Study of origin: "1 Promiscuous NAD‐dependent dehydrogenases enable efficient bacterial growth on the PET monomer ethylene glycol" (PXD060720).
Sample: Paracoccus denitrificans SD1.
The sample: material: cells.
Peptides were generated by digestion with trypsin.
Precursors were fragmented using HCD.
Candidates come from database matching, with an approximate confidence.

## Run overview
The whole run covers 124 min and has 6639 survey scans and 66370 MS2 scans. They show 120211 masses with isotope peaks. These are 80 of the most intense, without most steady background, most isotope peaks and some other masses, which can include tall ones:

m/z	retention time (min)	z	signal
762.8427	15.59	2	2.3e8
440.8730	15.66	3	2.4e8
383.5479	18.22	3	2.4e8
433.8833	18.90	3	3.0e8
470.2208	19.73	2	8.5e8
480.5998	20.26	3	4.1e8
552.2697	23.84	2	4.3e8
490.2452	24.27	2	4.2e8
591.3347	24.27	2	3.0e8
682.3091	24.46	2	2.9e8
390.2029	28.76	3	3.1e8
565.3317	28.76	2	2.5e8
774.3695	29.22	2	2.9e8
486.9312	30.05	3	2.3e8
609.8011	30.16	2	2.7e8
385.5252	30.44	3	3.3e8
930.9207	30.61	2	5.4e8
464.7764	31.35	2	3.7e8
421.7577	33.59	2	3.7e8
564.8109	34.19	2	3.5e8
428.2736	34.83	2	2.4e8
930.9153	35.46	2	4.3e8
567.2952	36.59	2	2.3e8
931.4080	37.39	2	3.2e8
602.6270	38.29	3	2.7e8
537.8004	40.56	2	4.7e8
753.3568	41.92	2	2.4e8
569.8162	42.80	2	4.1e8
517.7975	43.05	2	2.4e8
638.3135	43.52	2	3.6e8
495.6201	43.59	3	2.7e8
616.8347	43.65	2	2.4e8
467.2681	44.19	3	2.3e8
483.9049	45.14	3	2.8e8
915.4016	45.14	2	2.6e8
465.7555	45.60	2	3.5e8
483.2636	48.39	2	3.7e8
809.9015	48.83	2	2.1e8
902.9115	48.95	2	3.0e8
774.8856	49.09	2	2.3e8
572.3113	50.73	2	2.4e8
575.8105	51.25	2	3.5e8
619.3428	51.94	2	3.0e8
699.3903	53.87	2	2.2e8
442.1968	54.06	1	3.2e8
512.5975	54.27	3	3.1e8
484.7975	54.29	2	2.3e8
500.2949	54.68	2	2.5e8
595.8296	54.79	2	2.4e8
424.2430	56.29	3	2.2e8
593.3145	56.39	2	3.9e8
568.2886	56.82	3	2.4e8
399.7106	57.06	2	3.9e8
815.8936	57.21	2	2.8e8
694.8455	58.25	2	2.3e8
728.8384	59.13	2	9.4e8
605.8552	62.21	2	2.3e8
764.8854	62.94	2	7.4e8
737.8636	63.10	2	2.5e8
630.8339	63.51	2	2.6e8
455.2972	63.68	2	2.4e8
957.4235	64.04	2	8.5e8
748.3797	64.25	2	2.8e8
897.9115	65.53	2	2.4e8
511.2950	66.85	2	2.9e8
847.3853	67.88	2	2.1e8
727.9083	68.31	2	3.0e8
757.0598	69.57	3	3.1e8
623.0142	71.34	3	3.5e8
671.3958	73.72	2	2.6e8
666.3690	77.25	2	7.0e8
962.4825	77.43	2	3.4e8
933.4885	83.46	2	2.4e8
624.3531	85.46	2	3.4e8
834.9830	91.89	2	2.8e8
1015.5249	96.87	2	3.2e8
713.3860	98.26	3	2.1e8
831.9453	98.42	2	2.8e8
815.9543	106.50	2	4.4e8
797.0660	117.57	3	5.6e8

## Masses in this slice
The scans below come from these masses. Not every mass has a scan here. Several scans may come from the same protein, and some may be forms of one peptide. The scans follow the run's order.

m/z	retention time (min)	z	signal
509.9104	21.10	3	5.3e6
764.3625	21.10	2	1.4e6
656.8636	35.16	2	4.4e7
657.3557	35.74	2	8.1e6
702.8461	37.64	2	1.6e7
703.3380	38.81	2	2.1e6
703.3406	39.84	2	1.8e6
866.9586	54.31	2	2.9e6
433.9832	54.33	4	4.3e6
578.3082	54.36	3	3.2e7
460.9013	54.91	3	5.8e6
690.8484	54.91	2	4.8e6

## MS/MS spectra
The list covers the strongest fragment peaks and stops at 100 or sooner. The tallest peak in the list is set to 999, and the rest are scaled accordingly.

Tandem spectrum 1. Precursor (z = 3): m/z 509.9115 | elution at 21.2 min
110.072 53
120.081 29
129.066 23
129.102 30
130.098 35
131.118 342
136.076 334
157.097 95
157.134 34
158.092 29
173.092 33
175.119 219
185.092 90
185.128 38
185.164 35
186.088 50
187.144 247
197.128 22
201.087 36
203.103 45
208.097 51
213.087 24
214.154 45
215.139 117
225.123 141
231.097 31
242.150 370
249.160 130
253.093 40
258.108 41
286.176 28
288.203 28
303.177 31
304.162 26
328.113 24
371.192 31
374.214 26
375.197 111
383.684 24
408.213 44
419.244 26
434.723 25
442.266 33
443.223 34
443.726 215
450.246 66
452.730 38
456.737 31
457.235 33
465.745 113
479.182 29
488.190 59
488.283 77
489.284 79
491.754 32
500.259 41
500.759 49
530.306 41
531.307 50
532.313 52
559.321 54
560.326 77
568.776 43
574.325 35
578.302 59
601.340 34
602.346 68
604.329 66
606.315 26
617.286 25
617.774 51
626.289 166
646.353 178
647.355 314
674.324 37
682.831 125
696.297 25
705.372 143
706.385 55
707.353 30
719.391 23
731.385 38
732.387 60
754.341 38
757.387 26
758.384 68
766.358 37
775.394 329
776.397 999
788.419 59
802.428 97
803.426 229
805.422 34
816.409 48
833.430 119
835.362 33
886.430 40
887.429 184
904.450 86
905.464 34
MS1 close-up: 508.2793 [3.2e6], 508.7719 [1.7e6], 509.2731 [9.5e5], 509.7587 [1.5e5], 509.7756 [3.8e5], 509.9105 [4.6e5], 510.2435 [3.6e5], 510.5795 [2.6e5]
Assignments: y1 +R (175.119), y2 +Q (303.177), y3 +F (450.246), y4 +Q (578.302), y5 +E (707.353), y9++ (568.776), y10++ +D (626.289), y11++ +I (682.831), y1-NH3 (158.092), y10-H2O++ (617.286), y10-NH3++ (617.774), y11-NH3++ (674.324), a2 (249.160), F immonium (120.081), Y immonium (136.076)
Interpretation: YIDRDGTEQFQR
Probability correct: 0.99
Competing matches: none
Probable second peptide in the scan: LQESALAER [z=2] - b2 (242.150), y2 (304.162), b3 (371.192), y3 (375.197), y4 (488.283), y5 (559.321), y6 (646.353), y7 (775.394)

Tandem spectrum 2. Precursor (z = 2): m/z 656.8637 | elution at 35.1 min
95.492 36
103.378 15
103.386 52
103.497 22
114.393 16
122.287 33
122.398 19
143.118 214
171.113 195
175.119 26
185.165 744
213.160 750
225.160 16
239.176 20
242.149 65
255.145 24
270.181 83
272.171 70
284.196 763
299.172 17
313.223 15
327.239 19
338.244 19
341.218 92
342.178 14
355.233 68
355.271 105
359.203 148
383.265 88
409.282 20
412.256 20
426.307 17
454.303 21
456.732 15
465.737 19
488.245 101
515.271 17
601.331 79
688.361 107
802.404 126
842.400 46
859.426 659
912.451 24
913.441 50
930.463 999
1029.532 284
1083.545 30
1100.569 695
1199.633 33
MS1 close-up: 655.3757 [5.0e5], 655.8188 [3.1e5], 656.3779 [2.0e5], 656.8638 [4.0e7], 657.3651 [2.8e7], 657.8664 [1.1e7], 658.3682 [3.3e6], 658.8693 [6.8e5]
Assignments: y1 +R (175.119), y2 +P (272.171), y3 +S (359.203), y4 +E (488.245), y5 +I (601.331), y6 +S (688.361), y7 +N (802.404), y8 +G (859.426), y9 +A (930.463), y9++ (465.737), y10 +V (1029.532), y10++ (515.271), y11 +A (1100.569), y12 +V (1199.633), b2 +IV (213.160), b3 +A (284.196), b4 +V (383.265), b5 +A (454.303), y2-NH3 (255.145), y3-NH3 (342.178), y8-NH3 (842.400), y9-H2O (912.451), y9-NH3 (913.441), y9-H2O++ (456.732), y11-NH3 (1083.545), a2 (185.165), a4 (355.271), a5 (426.307), internal VA-CO (143.118), internal VA (171.113), internal AVA (242.149), internal VAV (270.181), internal AVAG (299.172), internal VAVA (341.218)
Interpretation: IVAVAGNSIESPR
Probability correct: 0.99
Competing matches: none

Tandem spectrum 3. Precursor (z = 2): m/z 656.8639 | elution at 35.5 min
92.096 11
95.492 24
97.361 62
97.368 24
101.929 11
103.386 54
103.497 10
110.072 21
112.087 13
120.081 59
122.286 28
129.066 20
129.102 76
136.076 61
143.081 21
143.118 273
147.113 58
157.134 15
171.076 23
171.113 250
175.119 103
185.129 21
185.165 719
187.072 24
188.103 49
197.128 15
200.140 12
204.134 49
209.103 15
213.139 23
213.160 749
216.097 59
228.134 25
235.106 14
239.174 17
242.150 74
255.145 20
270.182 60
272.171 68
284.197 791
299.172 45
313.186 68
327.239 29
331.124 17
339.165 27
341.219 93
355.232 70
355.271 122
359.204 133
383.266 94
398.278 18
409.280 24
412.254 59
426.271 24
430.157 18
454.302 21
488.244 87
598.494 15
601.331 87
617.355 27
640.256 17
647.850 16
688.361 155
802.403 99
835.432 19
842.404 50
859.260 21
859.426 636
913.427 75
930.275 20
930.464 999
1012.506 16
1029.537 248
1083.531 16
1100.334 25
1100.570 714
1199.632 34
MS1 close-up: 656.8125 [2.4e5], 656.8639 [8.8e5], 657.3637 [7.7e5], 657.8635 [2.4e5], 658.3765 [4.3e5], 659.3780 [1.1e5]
The same precursor as scan 2 and at about the same time. Recurring here: that scan's y5, y6, y7, y8, y9, y10, y11 and y12.
Assignments: y1 +R (175.119), y2 +P (272.171), y3 +S (359.204), y4 +E (488.244), y5 +I (601.331), y6 +S (688.361), y7 +N (802.403), y8 +G (859.426), y9 +A (930.464), y10 +V (1029.537), y11 +A (1100.570), y12 +V (1199.632), b2 +IV (213.160), b3 +A (284.197), b4 +V (383.266), b5 +A (454.302), y2-NH3 (255.145), y8-NH3 (842.404), y10-NH3 (1012.506), a2 (185.165), a4 (355.271), internal AG (129.066), internal VA-CO (143.118), internal VA (171.113), internal VAG (228.134), internal AVA (242.150), internal VAV (270.182), internal AVAG (299.172), internal VAVA (341.219), R-NH3 immonium (112.087)
Interpretation: IVAVAGNSIESPR
Probability correct: 0.99
Competing matches: none

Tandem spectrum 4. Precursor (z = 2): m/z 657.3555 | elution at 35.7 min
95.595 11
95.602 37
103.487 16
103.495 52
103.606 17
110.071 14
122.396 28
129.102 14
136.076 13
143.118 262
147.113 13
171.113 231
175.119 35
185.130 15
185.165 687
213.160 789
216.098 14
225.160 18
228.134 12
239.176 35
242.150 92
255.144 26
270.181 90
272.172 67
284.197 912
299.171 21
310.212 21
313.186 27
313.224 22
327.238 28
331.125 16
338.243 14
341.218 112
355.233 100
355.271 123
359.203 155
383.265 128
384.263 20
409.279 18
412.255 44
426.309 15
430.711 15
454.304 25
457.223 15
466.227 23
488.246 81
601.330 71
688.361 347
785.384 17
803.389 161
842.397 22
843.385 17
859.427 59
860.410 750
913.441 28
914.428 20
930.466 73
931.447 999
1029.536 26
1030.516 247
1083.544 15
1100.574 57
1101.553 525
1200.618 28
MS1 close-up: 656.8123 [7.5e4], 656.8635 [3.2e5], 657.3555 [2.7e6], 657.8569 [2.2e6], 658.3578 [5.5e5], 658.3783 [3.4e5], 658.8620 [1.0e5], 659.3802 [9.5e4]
Compared with scan 3, this peptide measures about 0.98 Da heavier. The peaks in common include that scan's b4, b5, y1, y2, y3, y4, y5 and y6. Shifted by that mass: that scan's y7 to 803.389, y8 to 860.410, y9 to 931.447, y10 to 1030.516, y11 to 1101.553.
Assignments: y1 +R (175.119), y2 +P (272.172), y3 +S (359.203), y4 +E (488.246), y5 +I (601.330), y6 +S (688.361), y7 +N[Deamidated] (803.389), y8 +G (860.410), y8++ (430.711), y9 +A (931.447), y9++ (466.227), y10 +V (1030.516), y11 +A (1101.553), y12 +V (1200.618), b2 +IV (213.160), b3 +A (284.197), b4 +V (383.265), b5 +A (454.304), y2-NH3 (255.144), y7-H2O (785.384), y8-H2O (842.397), y8-NH3 (843.385), y9-H2O (913.441), y9-NH3 (914.428), y9-H2O++ (457.223), y11-H2O (1083.544), a2 (185.165), a4 (355.271), a5 (426.309), internal VA-CO (143.118), internal VA (171.113), internal VAG (228.134), internal AVA (242.150), internal VAV (270.181), internal AVAG (299.171), internal AGN[Deamidated]S (331.125), internal VAVA (341.218)
Interpretation: IVAVAGN[Deamidated]SIESPR
Probability correct: 0.99
Competing matches: none

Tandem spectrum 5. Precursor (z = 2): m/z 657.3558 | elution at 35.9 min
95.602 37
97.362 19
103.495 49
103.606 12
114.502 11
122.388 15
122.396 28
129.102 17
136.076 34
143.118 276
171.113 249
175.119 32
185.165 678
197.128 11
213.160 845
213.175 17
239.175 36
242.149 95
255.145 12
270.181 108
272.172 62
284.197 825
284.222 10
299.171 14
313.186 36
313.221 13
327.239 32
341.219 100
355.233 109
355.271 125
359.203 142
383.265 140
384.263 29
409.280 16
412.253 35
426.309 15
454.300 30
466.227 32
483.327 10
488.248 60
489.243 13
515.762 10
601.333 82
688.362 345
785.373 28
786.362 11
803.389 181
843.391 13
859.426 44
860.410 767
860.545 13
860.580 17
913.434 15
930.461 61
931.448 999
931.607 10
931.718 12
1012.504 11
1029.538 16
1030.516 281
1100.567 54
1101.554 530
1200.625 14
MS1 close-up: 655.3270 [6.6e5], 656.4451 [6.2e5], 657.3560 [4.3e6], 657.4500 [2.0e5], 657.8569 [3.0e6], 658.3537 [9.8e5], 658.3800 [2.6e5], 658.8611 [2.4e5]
Same precursor as scan 4 and at about the same time. The peaks in common include scan 4's y6, y7, y8, y9, y9++, y10, y11 and y12.
Assignments: y1 +R (175.119), y2 +P (272.172), y3 +S (359.203), y4 +E (488.248), y5 +I (601.333), y6 +S (688.362), y7 +N[Deamidated] (803.389), y8 +G (860.410), y9 +A (931.448), y9++ (466.227), y10 +V (1030.516), y10++ (515.762), y11 +A (1101.554), y12 +V (1200.625), b2 +IV (213.160), b3 +A (284.197), b4 +V (383.265), b5 +A (454.300), y2-NH3 (255.145), y7-H2O (785.373), y7-NH3 (786.362), y8-NH3 (843.391), y9-H2O (913.434), y10-H2O (1012.504), a2 (185.165), a4 (355.271), a5 (426.309), internal VA-CO (143.118), internal VA (171.113), internal AVA (242.149), internal VAV (270.181), internal AVAG (299.171), internal VAVA (341.219)
Interpretation: IVAVAGN[Deamidated]SIESPR
Probability correct: 0.99
Competing matches: none

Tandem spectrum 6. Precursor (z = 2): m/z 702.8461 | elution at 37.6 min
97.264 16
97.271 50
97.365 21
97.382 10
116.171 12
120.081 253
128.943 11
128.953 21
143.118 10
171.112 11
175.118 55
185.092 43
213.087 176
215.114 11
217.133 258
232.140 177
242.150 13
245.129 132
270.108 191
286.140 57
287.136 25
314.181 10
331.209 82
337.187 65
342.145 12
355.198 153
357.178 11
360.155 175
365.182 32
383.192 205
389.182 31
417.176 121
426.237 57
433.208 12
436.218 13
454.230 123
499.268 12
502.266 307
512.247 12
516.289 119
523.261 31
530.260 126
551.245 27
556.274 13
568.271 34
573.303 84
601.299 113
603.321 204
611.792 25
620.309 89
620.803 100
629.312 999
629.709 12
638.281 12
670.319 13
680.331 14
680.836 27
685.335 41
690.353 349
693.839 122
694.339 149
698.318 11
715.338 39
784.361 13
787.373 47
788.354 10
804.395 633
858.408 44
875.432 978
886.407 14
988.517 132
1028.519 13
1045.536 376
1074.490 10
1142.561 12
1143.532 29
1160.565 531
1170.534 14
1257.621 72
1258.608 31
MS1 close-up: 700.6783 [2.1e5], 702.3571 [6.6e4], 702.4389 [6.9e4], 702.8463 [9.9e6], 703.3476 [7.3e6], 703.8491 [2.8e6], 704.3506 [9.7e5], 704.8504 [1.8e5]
Assignments: y1 +R (175.118), y2 +G (232.140), y3 +V (331.209), y5 +GQ (516.289), y6 +S (603.321), y7 +S (690.353), y8 +N (804.395), y9 +A (875.432), y10 +L (988.517), y11 +G (1045.536), y12 +D (1160.565), y13 +P (1257.621), y13++ (629.312), b2 +FP (245.129), b3 +D (360.155), b4 +G (417.176), b5 +L (530.260), b6 +A (601.299), b7 +N (715.338), b11 (1074.490), y2-NH3 (215.114), y3-NH3 (314.181), y8-NH3 (787.373), y9-NH3 (858.408), y11-NH3 (1028.519), y12-H2O (1142.561), y12-NH3 (1143.532), y13-H2O++ (620.309), y13-NH3++ (620.803), b3-H2O (342.145), b5-H2O (512.247), b7-NH3 (698.318), b8-H2O (784.361), a2 (217.133), a4 (389.182), a5 (502.266), a6 (573.303), parent-H2O++ (693.839), parent-NH3++ (694.339), internal GL-CO (143.118), internal GL (171.112), internal PD-CO (185.092), internal PD (213.087), internal GLA (242.150), internal PDG (270.108), internal DGL (286.140), internal DGLA (357.178), internal PDGL (383.192), internal PDGLA (454.230), internal PDGLAN (568.271), F immonium (120.081)
Interpretation: FPDGLANSSGQVGR
Probability correct: 0.99
Competing matches: none

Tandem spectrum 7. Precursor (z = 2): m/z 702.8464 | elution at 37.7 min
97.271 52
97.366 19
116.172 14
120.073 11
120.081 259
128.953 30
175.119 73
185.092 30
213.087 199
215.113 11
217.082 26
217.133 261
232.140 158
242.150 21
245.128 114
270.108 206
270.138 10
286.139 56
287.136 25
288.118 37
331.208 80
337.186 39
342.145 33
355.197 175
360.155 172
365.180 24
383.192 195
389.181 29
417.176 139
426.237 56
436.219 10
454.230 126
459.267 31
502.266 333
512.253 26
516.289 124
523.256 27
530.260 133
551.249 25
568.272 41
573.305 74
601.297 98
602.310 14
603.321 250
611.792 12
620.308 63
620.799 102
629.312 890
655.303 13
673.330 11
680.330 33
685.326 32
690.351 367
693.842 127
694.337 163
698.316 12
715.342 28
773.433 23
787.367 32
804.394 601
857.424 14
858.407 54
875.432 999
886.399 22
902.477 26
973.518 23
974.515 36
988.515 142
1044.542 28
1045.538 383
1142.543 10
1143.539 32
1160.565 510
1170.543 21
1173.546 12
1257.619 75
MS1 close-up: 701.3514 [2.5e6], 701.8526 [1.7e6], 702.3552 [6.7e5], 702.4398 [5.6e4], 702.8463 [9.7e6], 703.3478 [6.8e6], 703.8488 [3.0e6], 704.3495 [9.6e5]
The same precursor as scan 6 and at about the same time. Shared peaks include that scan's y7, y8, y9, y10, y11, y12, y13 and y13++.
Assignments: y1 +R (175.119), y2 +G (232.140), y3 +V (331.208), y4 +Q (459.267), y5 +G (516.289), y6 +S (603.321), y7 +S (690.351), y8 +N (804.394), y9 +A (875.432), y10 +L (988.515), y11 +G (1045.538), y12 +D (1160.565), y13 +P (1257.619), y13++ (629.312), b2 +FP (245.128), b3 +D (360.155), b4 +G (417.176), b5 +L (530.260), b6 +A (601.297), b7 +N (715.342), b12 (1173.546), y2-NH3 (215.113), y7-NH3 (673.330), y8-NH3 (787.367), y9-H2O (857.424), y9-NH3 (858.407), y12-H2O (1142.543), y12-NH3 (1143.539), y13-H2O++ (620.308), y13-NH3++ (620.799), b3-H2O (342.145), b5-H2O (512.253), b7-NH3 (698.316), a2 (217.133), a4 (389.181), a5 (502.266), a6 (573.305), parent-H2O++ (693.842), parent-NH3++ (694.337), internal PD-CO (185.092), internal PD (213.087), internal GLA (242.150), internal PDG (270.108), internal DGL (286.139), internal PDGL (383.192), internal PDGLA (454.230), internal PDGLAN (568.272), F immonium (120.081)
Interpretation: FPDGLANSSGQVGR
Probability correct: 0.99
Competing matches: none

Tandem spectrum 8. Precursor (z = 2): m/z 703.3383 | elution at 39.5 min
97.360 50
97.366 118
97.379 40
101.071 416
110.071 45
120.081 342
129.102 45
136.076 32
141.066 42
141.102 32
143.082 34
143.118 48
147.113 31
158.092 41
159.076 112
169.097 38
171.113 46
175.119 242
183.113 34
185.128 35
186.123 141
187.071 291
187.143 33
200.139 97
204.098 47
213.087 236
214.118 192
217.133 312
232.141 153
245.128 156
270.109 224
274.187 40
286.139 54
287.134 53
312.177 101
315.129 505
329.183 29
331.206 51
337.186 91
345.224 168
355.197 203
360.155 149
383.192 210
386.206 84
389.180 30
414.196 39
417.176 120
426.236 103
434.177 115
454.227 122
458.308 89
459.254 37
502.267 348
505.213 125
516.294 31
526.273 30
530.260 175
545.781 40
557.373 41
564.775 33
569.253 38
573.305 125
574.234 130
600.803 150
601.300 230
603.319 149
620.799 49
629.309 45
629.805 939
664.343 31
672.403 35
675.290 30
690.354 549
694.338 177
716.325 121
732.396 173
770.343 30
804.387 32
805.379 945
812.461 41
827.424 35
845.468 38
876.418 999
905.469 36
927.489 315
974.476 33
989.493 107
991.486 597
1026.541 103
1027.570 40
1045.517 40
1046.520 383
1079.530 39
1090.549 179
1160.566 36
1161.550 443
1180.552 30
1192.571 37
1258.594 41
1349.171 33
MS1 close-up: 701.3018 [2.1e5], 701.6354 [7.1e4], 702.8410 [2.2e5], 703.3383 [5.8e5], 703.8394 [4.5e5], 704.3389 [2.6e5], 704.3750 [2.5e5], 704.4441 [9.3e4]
Relative to scan 7, the neutral mass is about 0.98 Da heavier. Recurring here: that scan's b5, b6, y1, y2, y3, y5, y6 and y7. Moved by the same mass: that scan's b7 to 716.325, y8 to 805.379, y9 to 876.418, y10 to 989.493, y11 to 1046.520.
Assignments: y1 +R (175.119), y2 +G (232.141), y3 +V (331.206), y5 +GQ (516.294), y6 +S (603.319), y7 +S (690.354), y8 +N[Deamidated] (805.379), y9 +A (876.418), y10 +L (989.493), y11 +G (1046.520), y12 +D (1161.550), y13 +P (1258.594), y13++ (629.805), b2 +FP (245.128), b3 +D (360.155), b4 +G (417.176), b5 +L (530.260), b6 +A (601.300), b7 +N[Deamidated] (716.325), y1-NH3 (158.092), y13-H2O++ (620.799), a2 (217.133), a4 (389.180), a5 (502.267), a6 (573.305), parent-H2O++ (694.338), internal GL-CO (143.118), internal AN[Deamidated]-CO (159.076), internal GL (171.113), internal LA (185.128), internal AN[Deamidated] (187.071), internal PD (213.087), internal PDG (270.109), internal DGL (286.139), internal PDGL (383.192), internal PDGLA (454.227), internal PDGLAN[Deamidated] (569.253), Q immonium (101.071), F immonium (120.081)
Interpretation: FPDGLAN[Deamidated]SSGQVGR
Probability correct: 0.99
Competing matches: none

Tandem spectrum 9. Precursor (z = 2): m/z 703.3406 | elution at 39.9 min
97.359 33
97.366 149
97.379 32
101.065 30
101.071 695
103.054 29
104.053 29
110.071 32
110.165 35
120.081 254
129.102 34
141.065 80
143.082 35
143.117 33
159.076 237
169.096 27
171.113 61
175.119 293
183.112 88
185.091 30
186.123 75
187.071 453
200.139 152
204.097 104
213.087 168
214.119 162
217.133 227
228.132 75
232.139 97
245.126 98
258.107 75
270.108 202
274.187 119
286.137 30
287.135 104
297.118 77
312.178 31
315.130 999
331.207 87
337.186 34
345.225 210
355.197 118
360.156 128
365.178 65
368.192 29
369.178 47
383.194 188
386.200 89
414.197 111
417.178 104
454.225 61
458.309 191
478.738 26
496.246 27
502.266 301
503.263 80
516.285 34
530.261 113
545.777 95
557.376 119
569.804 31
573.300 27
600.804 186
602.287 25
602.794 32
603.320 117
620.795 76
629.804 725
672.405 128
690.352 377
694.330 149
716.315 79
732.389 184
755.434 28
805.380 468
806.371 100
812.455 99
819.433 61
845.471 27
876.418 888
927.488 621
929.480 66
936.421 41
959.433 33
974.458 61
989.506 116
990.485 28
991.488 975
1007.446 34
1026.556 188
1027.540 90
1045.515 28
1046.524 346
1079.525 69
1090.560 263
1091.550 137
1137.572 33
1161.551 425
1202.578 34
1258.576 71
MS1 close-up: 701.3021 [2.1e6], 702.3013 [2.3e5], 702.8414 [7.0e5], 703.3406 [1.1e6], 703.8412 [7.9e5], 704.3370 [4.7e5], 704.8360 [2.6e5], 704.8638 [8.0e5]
The same precursor as scan 8 and at about the same time. Shared peaks include that scan's y6, y7, y8, y9, y10, y11, y12 and y13++.
Assignments: y1 +R (175.119), y2 +G (232.139), y3 +V (331.207), y5 +GQ (516.285), y6 +S (603.320), y7 +S (690.352), y8 +N[Deamidated] (805.380), y9 +A (876.418), y10 +L (989.506), y11 +G (1046.524), y12 +D (1161.551), y13++ +P (629.804), b2 +FP (245.126), b3 +D (360.156), b4 +G (417.178), b5 +L (530.261), y13-H2O++ (620.795), a2 (217.133), a5 (502.266), parent-H2O++ (694.330), internal PDG (270.108), internal DGL (286.137), internal PDGL (383.194), Q immonium (101.071), F immonium (120.081)
Interpretation: FPDGLAN[Deamidated]SSGQVGR
Probability correct: 0.99
Competing matches: none

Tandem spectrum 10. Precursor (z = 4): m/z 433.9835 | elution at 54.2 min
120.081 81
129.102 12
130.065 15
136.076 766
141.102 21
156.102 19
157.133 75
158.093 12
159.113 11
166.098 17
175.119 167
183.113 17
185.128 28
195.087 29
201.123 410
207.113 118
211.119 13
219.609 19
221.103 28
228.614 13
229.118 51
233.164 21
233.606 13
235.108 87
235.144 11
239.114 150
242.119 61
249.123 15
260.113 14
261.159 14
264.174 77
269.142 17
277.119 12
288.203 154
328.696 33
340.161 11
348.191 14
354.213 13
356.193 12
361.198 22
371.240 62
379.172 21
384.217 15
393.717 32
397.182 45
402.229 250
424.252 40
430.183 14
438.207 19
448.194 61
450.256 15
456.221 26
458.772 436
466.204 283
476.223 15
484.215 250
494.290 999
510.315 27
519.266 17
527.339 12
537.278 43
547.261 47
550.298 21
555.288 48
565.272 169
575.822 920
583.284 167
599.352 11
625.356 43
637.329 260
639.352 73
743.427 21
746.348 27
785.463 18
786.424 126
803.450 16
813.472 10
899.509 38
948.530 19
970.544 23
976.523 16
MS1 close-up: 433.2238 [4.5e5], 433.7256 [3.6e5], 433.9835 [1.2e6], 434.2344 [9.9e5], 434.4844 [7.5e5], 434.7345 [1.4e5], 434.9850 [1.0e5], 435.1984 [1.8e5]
Assignments: y1 +R (175.119), y3 +PV (371.240), y4 +R (527.339), y4++ (264.174), y5++ +E (328.696), y6 +F (803.450), y6++ (402.229), y7++ +I (458.772), y8++ +A (494.290), y9++ +Y (575.822), y9+++ (384.217), y10++ +V (625.356), b2 +HT (239.114), b3 +T (340.161), b4 +G (397.182), b5 +S (484.215), b6 +V (583.284), b7 +Y (746.348), y1-NH3 (158.093), y3-NH3 (354.213), y4-NH3 (510.315), y5-NH3 (639.352), y6-NH3 (786.424), y6-NH3++ (393.717), y7-NH3 (899.509), y7-NH3++ (450.256), y8-NH3 (970.544), b2-H2O (221.103), b4-H2O (379.172), b5-H2O (466.204), b5-H2O++ (233.606), b6-H2O (565.272), a2 (211.119), a5 (456.221), a6 (555.288), internal AI-CO (157.133), internal AI (185.128), internal YA-CO (207.113), internal IF-CO (233.164), internal YA (235.108), internal FE-CO (249.123), internal IF (261.159), internal FE (277.119), internal YAI (348.191), F immonium (120.081), Y immonium (136.076)
Interpretation: HTTGSVYAIFERPVR
Probability correct: 0.99
Competing matches: none

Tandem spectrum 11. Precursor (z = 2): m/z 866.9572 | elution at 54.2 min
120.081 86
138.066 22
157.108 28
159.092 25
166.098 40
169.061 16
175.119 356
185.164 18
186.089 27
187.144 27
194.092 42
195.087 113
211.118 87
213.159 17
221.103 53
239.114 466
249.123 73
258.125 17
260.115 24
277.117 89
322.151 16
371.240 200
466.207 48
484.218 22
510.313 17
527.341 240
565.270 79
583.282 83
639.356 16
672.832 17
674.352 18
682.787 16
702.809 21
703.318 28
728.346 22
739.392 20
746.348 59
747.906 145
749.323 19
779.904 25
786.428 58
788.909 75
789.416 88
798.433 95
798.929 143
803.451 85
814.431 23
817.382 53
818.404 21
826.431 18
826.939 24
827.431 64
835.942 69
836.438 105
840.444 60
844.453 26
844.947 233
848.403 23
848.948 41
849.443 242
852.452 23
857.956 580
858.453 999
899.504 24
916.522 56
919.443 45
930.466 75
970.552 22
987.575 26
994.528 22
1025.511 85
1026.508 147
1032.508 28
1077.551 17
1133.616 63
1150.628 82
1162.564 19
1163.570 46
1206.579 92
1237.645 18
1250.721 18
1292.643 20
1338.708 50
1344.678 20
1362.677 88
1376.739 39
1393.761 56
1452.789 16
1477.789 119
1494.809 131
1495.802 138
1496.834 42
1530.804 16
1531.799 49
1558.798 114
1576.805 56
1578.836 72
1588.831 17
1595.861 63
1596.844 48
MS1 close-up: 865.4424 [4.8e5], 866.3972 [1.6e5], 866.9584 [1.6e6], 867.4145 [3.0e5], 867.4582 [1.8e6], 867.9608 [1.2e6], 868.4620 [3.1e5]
Same neutral mass as scan 10, at another charge and at about the same time. The peaks in common include that scan's b2, b5, b6, b7, y1, y3, y4 and y6.
Assignments: y1 +R (175.119), y3 +PV (371.240), y4 +R (527.341), y6 +FE (803.451), y8 +AI (987.575), y9 +Y (1150.628), y12 +GSV (1393.761), y13 +T (1494.809), y13++ (747.906), y14 +T (1595.861), y14++ (798.433), b2 +HT (239.114), b5 +TGS (484.218), b6 +V (583.282), b7 +Y (746.348), b8 +A (817.382), b9 +I (930.466), b11 +FE (1206.579), b12 +R (1362.677), b14 +PV (1558.798), b14++ (779.904), y1-H2O (157.108), y4-NH3 (510.313), y5-NH3 (639.356), y6-NH3 (786.428), y7-NH3 (899.504), y8-NH3 (970.552), y9-NH3 (1133.616), y12-NH3 (1376.739), y13-NH3 (1477.789), y13-NH3++ (739.392), y14-NH3 (1578.836), y14-H2O++ (789.416), b2-H2O (221.103), b3-H2O (322.151), b5-H2O (466.207), b6-H2O (565.270), b7-H2O (728.346), b12-H2O (1344.678), b12-H2O++ (672.832), a2 (211.118), a14 (1530.804), parent-H2O++ (857.956), parent-NH3++ (858.453), internal FE-CO (249.123), internal FE (277.117), F immonium (120.081), y14++ iso1 (798.929), y13 iso1 (1495.802)
Interpretation: HTTGSVYAIFERPVR
Probability correct: 0.99
Competing matches: none

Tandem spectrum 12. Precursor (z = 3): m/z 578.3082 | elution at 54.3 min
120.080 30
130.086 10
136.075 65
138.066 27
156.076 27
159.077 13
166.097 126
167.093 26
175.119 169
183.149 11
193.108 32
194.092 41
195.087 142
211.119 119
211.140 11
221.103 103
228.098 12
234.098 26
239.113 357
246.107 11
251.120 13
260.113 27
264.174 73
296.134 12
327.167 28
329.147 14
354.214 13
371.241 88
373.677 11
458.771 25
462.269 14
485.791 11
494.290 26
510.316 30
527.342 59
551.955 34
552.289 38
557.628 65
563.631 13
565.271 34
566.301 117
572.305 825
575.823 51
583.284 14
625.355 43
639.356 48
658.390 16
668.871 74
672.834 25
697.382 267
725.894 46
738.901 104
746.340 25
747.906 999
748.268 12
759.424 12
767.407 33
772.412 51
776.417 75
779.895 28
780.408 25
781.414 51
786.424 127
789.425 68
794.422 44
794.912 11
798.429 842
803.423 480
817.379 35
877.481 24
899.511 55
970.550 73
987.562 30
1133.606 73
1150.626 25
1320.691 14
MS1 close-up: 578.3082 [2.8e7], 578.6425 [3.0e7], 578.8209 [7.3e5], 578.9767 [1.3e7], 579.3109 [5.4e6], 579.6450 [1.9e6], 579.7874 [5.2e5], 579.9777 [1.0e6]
Same neutral mass as scan 10, in a different charge state and at about the same time. Shared peaks include that scan's y1, y3, y4, y4++, y7++, y8++, y9++ and y10++.
Assignments: y1 +R (175.119), y3 +PV (371.241), y4 +R (527.342), y4++ (264.174), y7++ +IFE (458.771), y8 +A (987.562), y8++ (494.290), y9 +Y (1150.626), y9++ (575.823), y10++ +V (625.355), y11++ +S (668.871), y12++ +G (697.382), y13++ +T (747.906), y14++ +T (798.429), b2 +HT (239.113), b6 (583.284), b7 +Y (746.340), b7++ (373.677), b8 +A (817.379), b14++ (779.895), y3-NH3 (354.214), y4-NH3 (510.316), y5-NH3 (639.356), y6-NH3 (786.424), y7-NH3 (899.511), y8-NH3 (970.550), y9-NH3 (1133.606), y13-H2O++ (738.901), y14-H2O++ (789.425), b2-H2O (221.103), b6-H2O (565.271), b12-H2O++ (672.834), a2 (211.119), parent-H2O+++ (572.305), internal TG (159.077), internal TGS-H2O (228.098), internal TGS (246.107), F immonium (120.080), Y immonium (136.075)
Interpretation: HTTGSVYAIFERPVR
Probability correct: 0.99
Competing matches: none

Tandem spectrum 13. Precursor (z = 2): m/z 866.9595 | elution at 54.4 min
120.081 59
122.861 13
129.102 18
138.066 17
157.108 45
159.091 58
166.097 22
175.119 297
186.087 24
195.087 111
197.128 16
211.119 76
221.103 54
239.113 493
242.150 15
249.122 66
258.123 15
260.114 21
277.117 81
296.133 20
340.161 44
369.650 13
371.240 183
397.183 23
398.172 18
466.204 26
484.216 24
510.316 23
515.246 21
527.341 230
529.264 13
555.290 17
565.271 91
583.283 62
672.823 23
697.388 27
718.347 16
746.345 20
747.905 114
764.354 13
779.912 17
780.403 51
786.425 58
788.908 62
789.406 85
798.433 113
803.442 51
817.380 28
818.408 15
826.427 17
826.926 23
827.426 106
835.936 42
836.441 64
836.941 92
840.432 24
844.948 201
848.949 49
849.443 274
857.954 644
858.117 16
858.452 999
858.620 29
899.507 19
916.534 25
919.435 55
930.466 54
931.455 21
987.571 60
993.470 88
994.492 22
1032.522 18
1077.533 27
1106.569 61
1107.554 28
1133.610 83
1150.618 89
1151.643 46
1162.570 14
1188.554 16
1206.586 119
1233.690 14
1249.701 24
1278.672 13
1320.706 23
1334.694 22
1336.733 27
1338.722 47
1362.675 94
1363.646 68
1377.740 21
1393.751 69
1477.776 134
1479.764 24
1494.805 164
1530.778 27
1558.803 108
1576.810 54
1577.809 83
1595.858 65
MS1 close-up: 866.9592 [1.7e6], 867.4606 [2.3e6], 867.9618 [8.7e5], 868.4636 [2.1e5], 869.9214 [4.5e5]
Same neutral mass as scan 10, at another charge and at about the same time. The peaks in common include that scan's b4, b5, b6, b7, y1, y3, y4 and y6.
Assignments: y1 +R (175.119), y3 +PV (371.240), y4 +R (527.341), y6 +FE (803.442), y7 +I (916.534), y8 +A (987.571), y10 +VY (1249.701), y11 +S (1336.733), y12 +G (1393.751), y12++ (697.388), y13 +T (1494.805), y13++ (747.905), y14 +T (1595.858), y14++ (798.433), b2 +HT (239.113), b3 +T (340.161), b4 +G (397.183), b5 +S (484.216), b6 +V (583.283), b7 +Y (746.345), b8 +A (817.380), b9 +I (930.466), b10 +F (1077.533), b11 +E (1206.586), b12 +R (1362.675), b14 +PV (1558.803), y1-H2O (157.108), y4-NH3 (510.316), y6-NH3 (786.425), y7-NH3 (899.507), y9-NH3 (1133.610), y13-NH3 (1477.776), b2-H2O (221.103), b5-H2O (466.204), b6-H2O (565.271), b11-H2O (1188.554), a2 (211.119), a6 (555.290), a7 (718.347), parent-H2O++ (857.954), parent-NH3++ (858.452), internal PV (197.128), internal FE-CO (249.122), internal FE (277.117), F immonium (120.081)
Interpretation: HTTGSVYAIFERPVR
Probability correct: 0.99
Competing matches: none

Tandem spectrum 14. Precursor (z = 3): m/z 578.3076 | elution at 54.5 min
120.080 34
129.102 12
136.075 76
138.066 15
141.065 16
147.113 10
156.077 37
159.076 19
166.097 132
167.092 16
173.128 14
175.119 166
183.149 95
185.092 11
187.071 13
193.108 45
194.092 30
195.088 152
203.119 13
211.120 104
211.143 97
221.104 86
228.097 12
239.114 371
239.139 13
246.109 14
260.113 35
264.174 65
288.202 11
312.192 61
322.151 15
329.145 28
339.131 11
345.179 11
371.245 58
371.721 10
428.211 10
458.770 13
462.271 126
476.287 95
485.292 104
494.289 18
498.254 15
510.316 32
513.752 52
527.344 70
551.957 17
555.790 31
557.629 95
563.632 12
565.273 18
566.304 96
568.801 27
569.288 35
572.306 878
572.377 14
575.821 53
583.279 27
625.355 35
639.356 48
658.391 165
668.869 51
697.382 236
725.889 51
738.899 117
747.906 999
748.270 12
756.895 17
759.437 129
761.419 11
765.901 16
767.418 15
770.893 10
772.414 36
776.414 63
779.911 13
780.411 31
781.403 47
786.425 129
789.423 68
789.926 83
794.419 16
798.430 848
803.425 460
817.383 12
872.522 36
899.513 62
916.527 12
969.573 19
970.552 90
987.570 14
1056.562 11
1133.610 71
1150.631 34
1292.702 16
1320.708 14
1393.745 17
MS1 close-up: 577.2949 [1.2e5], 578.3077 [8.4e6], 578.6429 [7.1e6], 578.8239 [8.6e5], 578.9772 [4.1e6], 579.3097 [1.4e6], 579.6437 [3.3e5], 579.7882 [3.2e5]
The same neutral mass as scan 11, in a different charge state and at about the same time. The peaks in common include that scan's y1, y3, y4, y8, y9, y12, y13++ and y14++.
Assignments: y1 +R (175.119), y3 +PV (371.245), y4 +R (527.344), y4++ (264.174), y7 +IFE (916.527), y7++ (458.770), y8 +A (987.570), y8++ (494.289), y9 +Y (1150.631), y9++ (575.821), y10++ +V (625.355), y11++ +S (668.869), y12 +G (1393.745), y12++ (697.382), y13++ +T (747.906), y14++ +T (798.430), b2 +HT (239.114), b6 (583.279), b8 +YA (817.383), b14++ (779.911), y4-NH3 (510.316), y5-NH3 (639.356), y6-NH3 (786.425), y7-NH3 (899.513), y8-H2O (969.573), y8-NH3 (970.552), y8-H2O++ (485.292), y9-NH3 (1133.610), y13-H2O++ (738.899), y14-H2O++ (789.423), y14-NH3++ (789.926), b2-H2O (221.104), b3-H2O (322.151), b6-H2O (565.273), b14-H2O++ (770.893), a2 (211.120), parent-H2O+++ (572.306), internal TG-H2O (141.065), internal TG (159.076), internal TGS-H2O (228.097), internal TGS (246.109), F immonium (120.080), Y immonium (136.075)
Interpretation: HTTGSVYAIFERPVR
Probability correct: 0.99
Competing matches: none

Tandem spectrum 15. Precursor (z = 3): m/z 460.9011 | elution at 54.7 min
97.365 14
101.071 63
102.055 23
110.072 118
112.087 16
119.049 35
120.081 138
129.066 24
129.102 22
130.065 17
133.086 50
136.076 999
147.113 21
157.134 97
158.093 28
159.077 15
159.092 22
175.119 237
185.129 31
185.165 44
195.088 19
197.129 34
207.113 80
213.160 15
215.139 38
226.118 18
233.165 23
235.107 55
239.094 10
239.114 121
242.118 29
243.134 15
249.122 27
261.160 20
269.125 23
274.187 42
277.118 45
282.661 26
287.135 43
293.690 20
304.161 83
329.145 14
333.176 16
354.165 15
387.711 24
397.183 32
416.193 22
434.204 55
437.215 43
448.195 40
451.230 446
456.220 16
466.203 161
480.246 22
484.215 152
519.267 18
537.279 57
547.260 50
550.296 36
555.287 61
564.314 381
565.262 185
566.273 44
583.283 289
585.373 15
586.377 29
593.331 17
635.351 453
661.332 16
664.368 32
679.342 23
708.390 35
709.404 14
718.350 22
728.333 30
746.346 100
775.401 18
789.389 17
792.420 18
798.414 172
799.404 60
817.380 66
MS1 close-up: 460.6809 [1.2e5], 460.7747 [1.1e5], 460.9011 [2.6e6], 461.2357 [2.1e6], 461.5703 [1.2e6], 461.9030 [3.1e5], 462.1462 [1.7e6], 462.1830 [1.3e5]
Compared with scan 11, this peptide measures about 352.22 Da lighter. The peaks in common include scan 11's b2, b5, b6, b7, b8 and y1. Shifted by that mass: that scan's y6 to 451.230 (y3 here), y8 to 635.351 (y5 here), y9 to 798.414 (y6 here).
Assignments: y1 +R (175.119), y2 +E (304.161), y3 +F (451.230), y3++ (226.118), y4 +I (564.314), y4++ (282.661), y5 +A (635.351), y6 +Y (798.414), b2 +HT (239.114), b4 +TG (397.183), b5 +S (484.215), b6 +V (583.283), b7 +Y (746.346), b8 +A (817.380), y1-NH3 (158.093), y2-NH3 (287.135), y3-NH3 (434.204), b5-H2O (466.203), b7-H2O (728.333), a5 (456.220), a6 (555.287), a7 (718.350), a8 (789.389), internal AI-CO (157.134), internal TG (159.077), internal AI (185.129), internal YA-CO (207.113), internal IF-CO (233.165), internal YA (235.107), internal FE-CO (249.122), internal IF (261.160), internal FE (277.118), E immonium (102.055), H immonium (110.072), R-NH3 immonium (112.087), F immonium (120.081), Y immonium (136.076)
Interpretation: HTTGSVYAIFER
Probability correct: 0.99
Competing matches: none

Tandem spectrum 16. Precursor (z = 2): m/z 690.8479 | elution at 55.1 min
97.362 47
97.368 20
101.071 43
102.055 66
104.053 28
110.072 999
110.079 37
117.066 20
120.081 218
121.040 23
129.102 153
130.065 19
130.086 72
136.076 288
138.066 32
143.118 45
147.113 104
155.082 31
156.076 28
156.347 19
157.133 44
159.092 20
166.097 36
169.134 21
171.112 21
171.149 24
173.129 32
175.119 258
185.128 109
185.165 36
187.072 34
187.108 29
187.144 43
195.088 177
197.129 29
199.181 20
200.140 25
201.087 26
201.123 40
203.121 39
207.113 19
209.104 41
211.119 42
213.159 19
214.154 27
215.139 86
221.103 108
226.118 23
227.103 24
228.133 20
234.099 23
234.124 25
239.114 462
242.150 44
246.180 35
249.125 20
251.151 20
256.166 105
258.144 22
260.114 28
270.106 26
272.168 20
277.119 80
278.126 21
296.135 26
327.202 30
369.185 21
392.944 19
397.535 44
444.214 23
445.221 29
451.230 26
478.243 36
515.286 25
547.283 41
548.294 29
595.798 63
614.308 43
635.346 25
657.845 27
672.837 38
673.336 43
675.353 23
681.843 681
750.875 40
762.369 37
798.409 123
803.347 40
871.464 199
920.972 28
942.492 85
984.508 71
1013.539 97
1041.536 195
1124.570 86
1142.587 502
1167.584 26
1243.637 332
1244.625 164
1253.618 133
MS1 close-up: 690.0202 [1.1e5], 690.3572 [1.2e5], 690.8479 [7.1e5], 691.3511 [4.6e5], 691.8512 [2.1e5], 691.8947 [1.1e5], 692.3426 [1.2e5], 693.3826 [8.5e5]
Same neutral mass as scan 15, in a different charge state and at about the same time. Shared peaks include scan 15's b2, y1, y3, y5 and y6.
Assignments: y1 +R (175.119), y3 +FE (451.230), y5 +AI (635.346), y6 +Y (798.409), y8 +SV (984.508), y9 +G (1041.536), y10 +T (1142.587), y11 +T (1243.637), b2 +HT (239.114), y4-NH3 (547.283), y10-H2O (1124.570), b2-H2O (221.103), a2 (211.119), parent-H2O++ (681.843), internal AI-CO (157.133), internal AI (185.128), internal SV (187.108), internal FE-CO (249.125), internal FE (277.119), E immonium (102.055), H immonium (110.072), F immonium (120.081), Y immonium (136.076)
Interpretation: HTTGSVYAIFER
Probability correct: 0.99
Competing matches: none

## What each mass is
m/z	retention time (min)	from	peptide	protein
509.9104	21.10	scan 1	YIDRDGTEQFQR	Glucose-methanol-choline oxidoreductase (A1BB77)
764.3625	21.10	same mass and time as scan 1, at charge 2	YIDRDGTEQFQR	Glucose-methanol-choline oxidoreductase (A1BB77)
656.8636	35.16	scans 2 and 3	IVAVAGNSIESPR	Glucose-methanol-choline oxidoreductase (A1BB77)
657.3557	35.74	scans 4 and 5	IVAVAGN[Deamidated]SIESPR	Glucose-methanol-choline oxidoreductase (A1BB77)
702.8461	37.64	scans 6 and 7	FPDGLANSSGQVGR	Glucose-methanol-choline oxidoreductase (A1BB77)
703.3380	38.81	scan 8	FPDGLAN[Deamidated]SSGQVGR	Glucose-methanol-choline oxidoreductase (A1BB77)
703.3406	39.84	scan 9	FPDGLAN[Deamidated]SSGQVGR	Glucose-methanol-choline oxidoreductase (A1BB77)
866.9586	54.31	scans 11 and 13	HTTGSVYAIFERPVR	Glucose-methanol-choline oxidoreductase (A1BB77)
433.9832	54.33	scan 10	HTTGSVYAIFERPVR	Glucose-methanol-choline oxidoreductase (A1BB77)
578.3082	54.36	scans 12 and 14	HTTGSVYAIFERPVR	Glucose-methanol-choline oxidoreductase (A1BB77)
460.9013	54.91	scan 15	HTTGSVYAIFER	Glucose-methanol-choline oxidoreductase (A1BB77)
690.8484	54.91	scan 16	HTTGSVYAIFER	Glucose-methanol-choline oxidoreductase (A1BB77)

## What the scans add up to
- Scans 1, 2, 3, 4, 5, 6, 7, 8, 9, 10, 11, 12, 13, 14, 15 and 16: 5 peptides of Glucose-methanol-choline oxidoreductase (Pden_4710, A1BB77). These scans cover residues 253-264, 267-279, 289-302 and 307-321 of its 526 residues.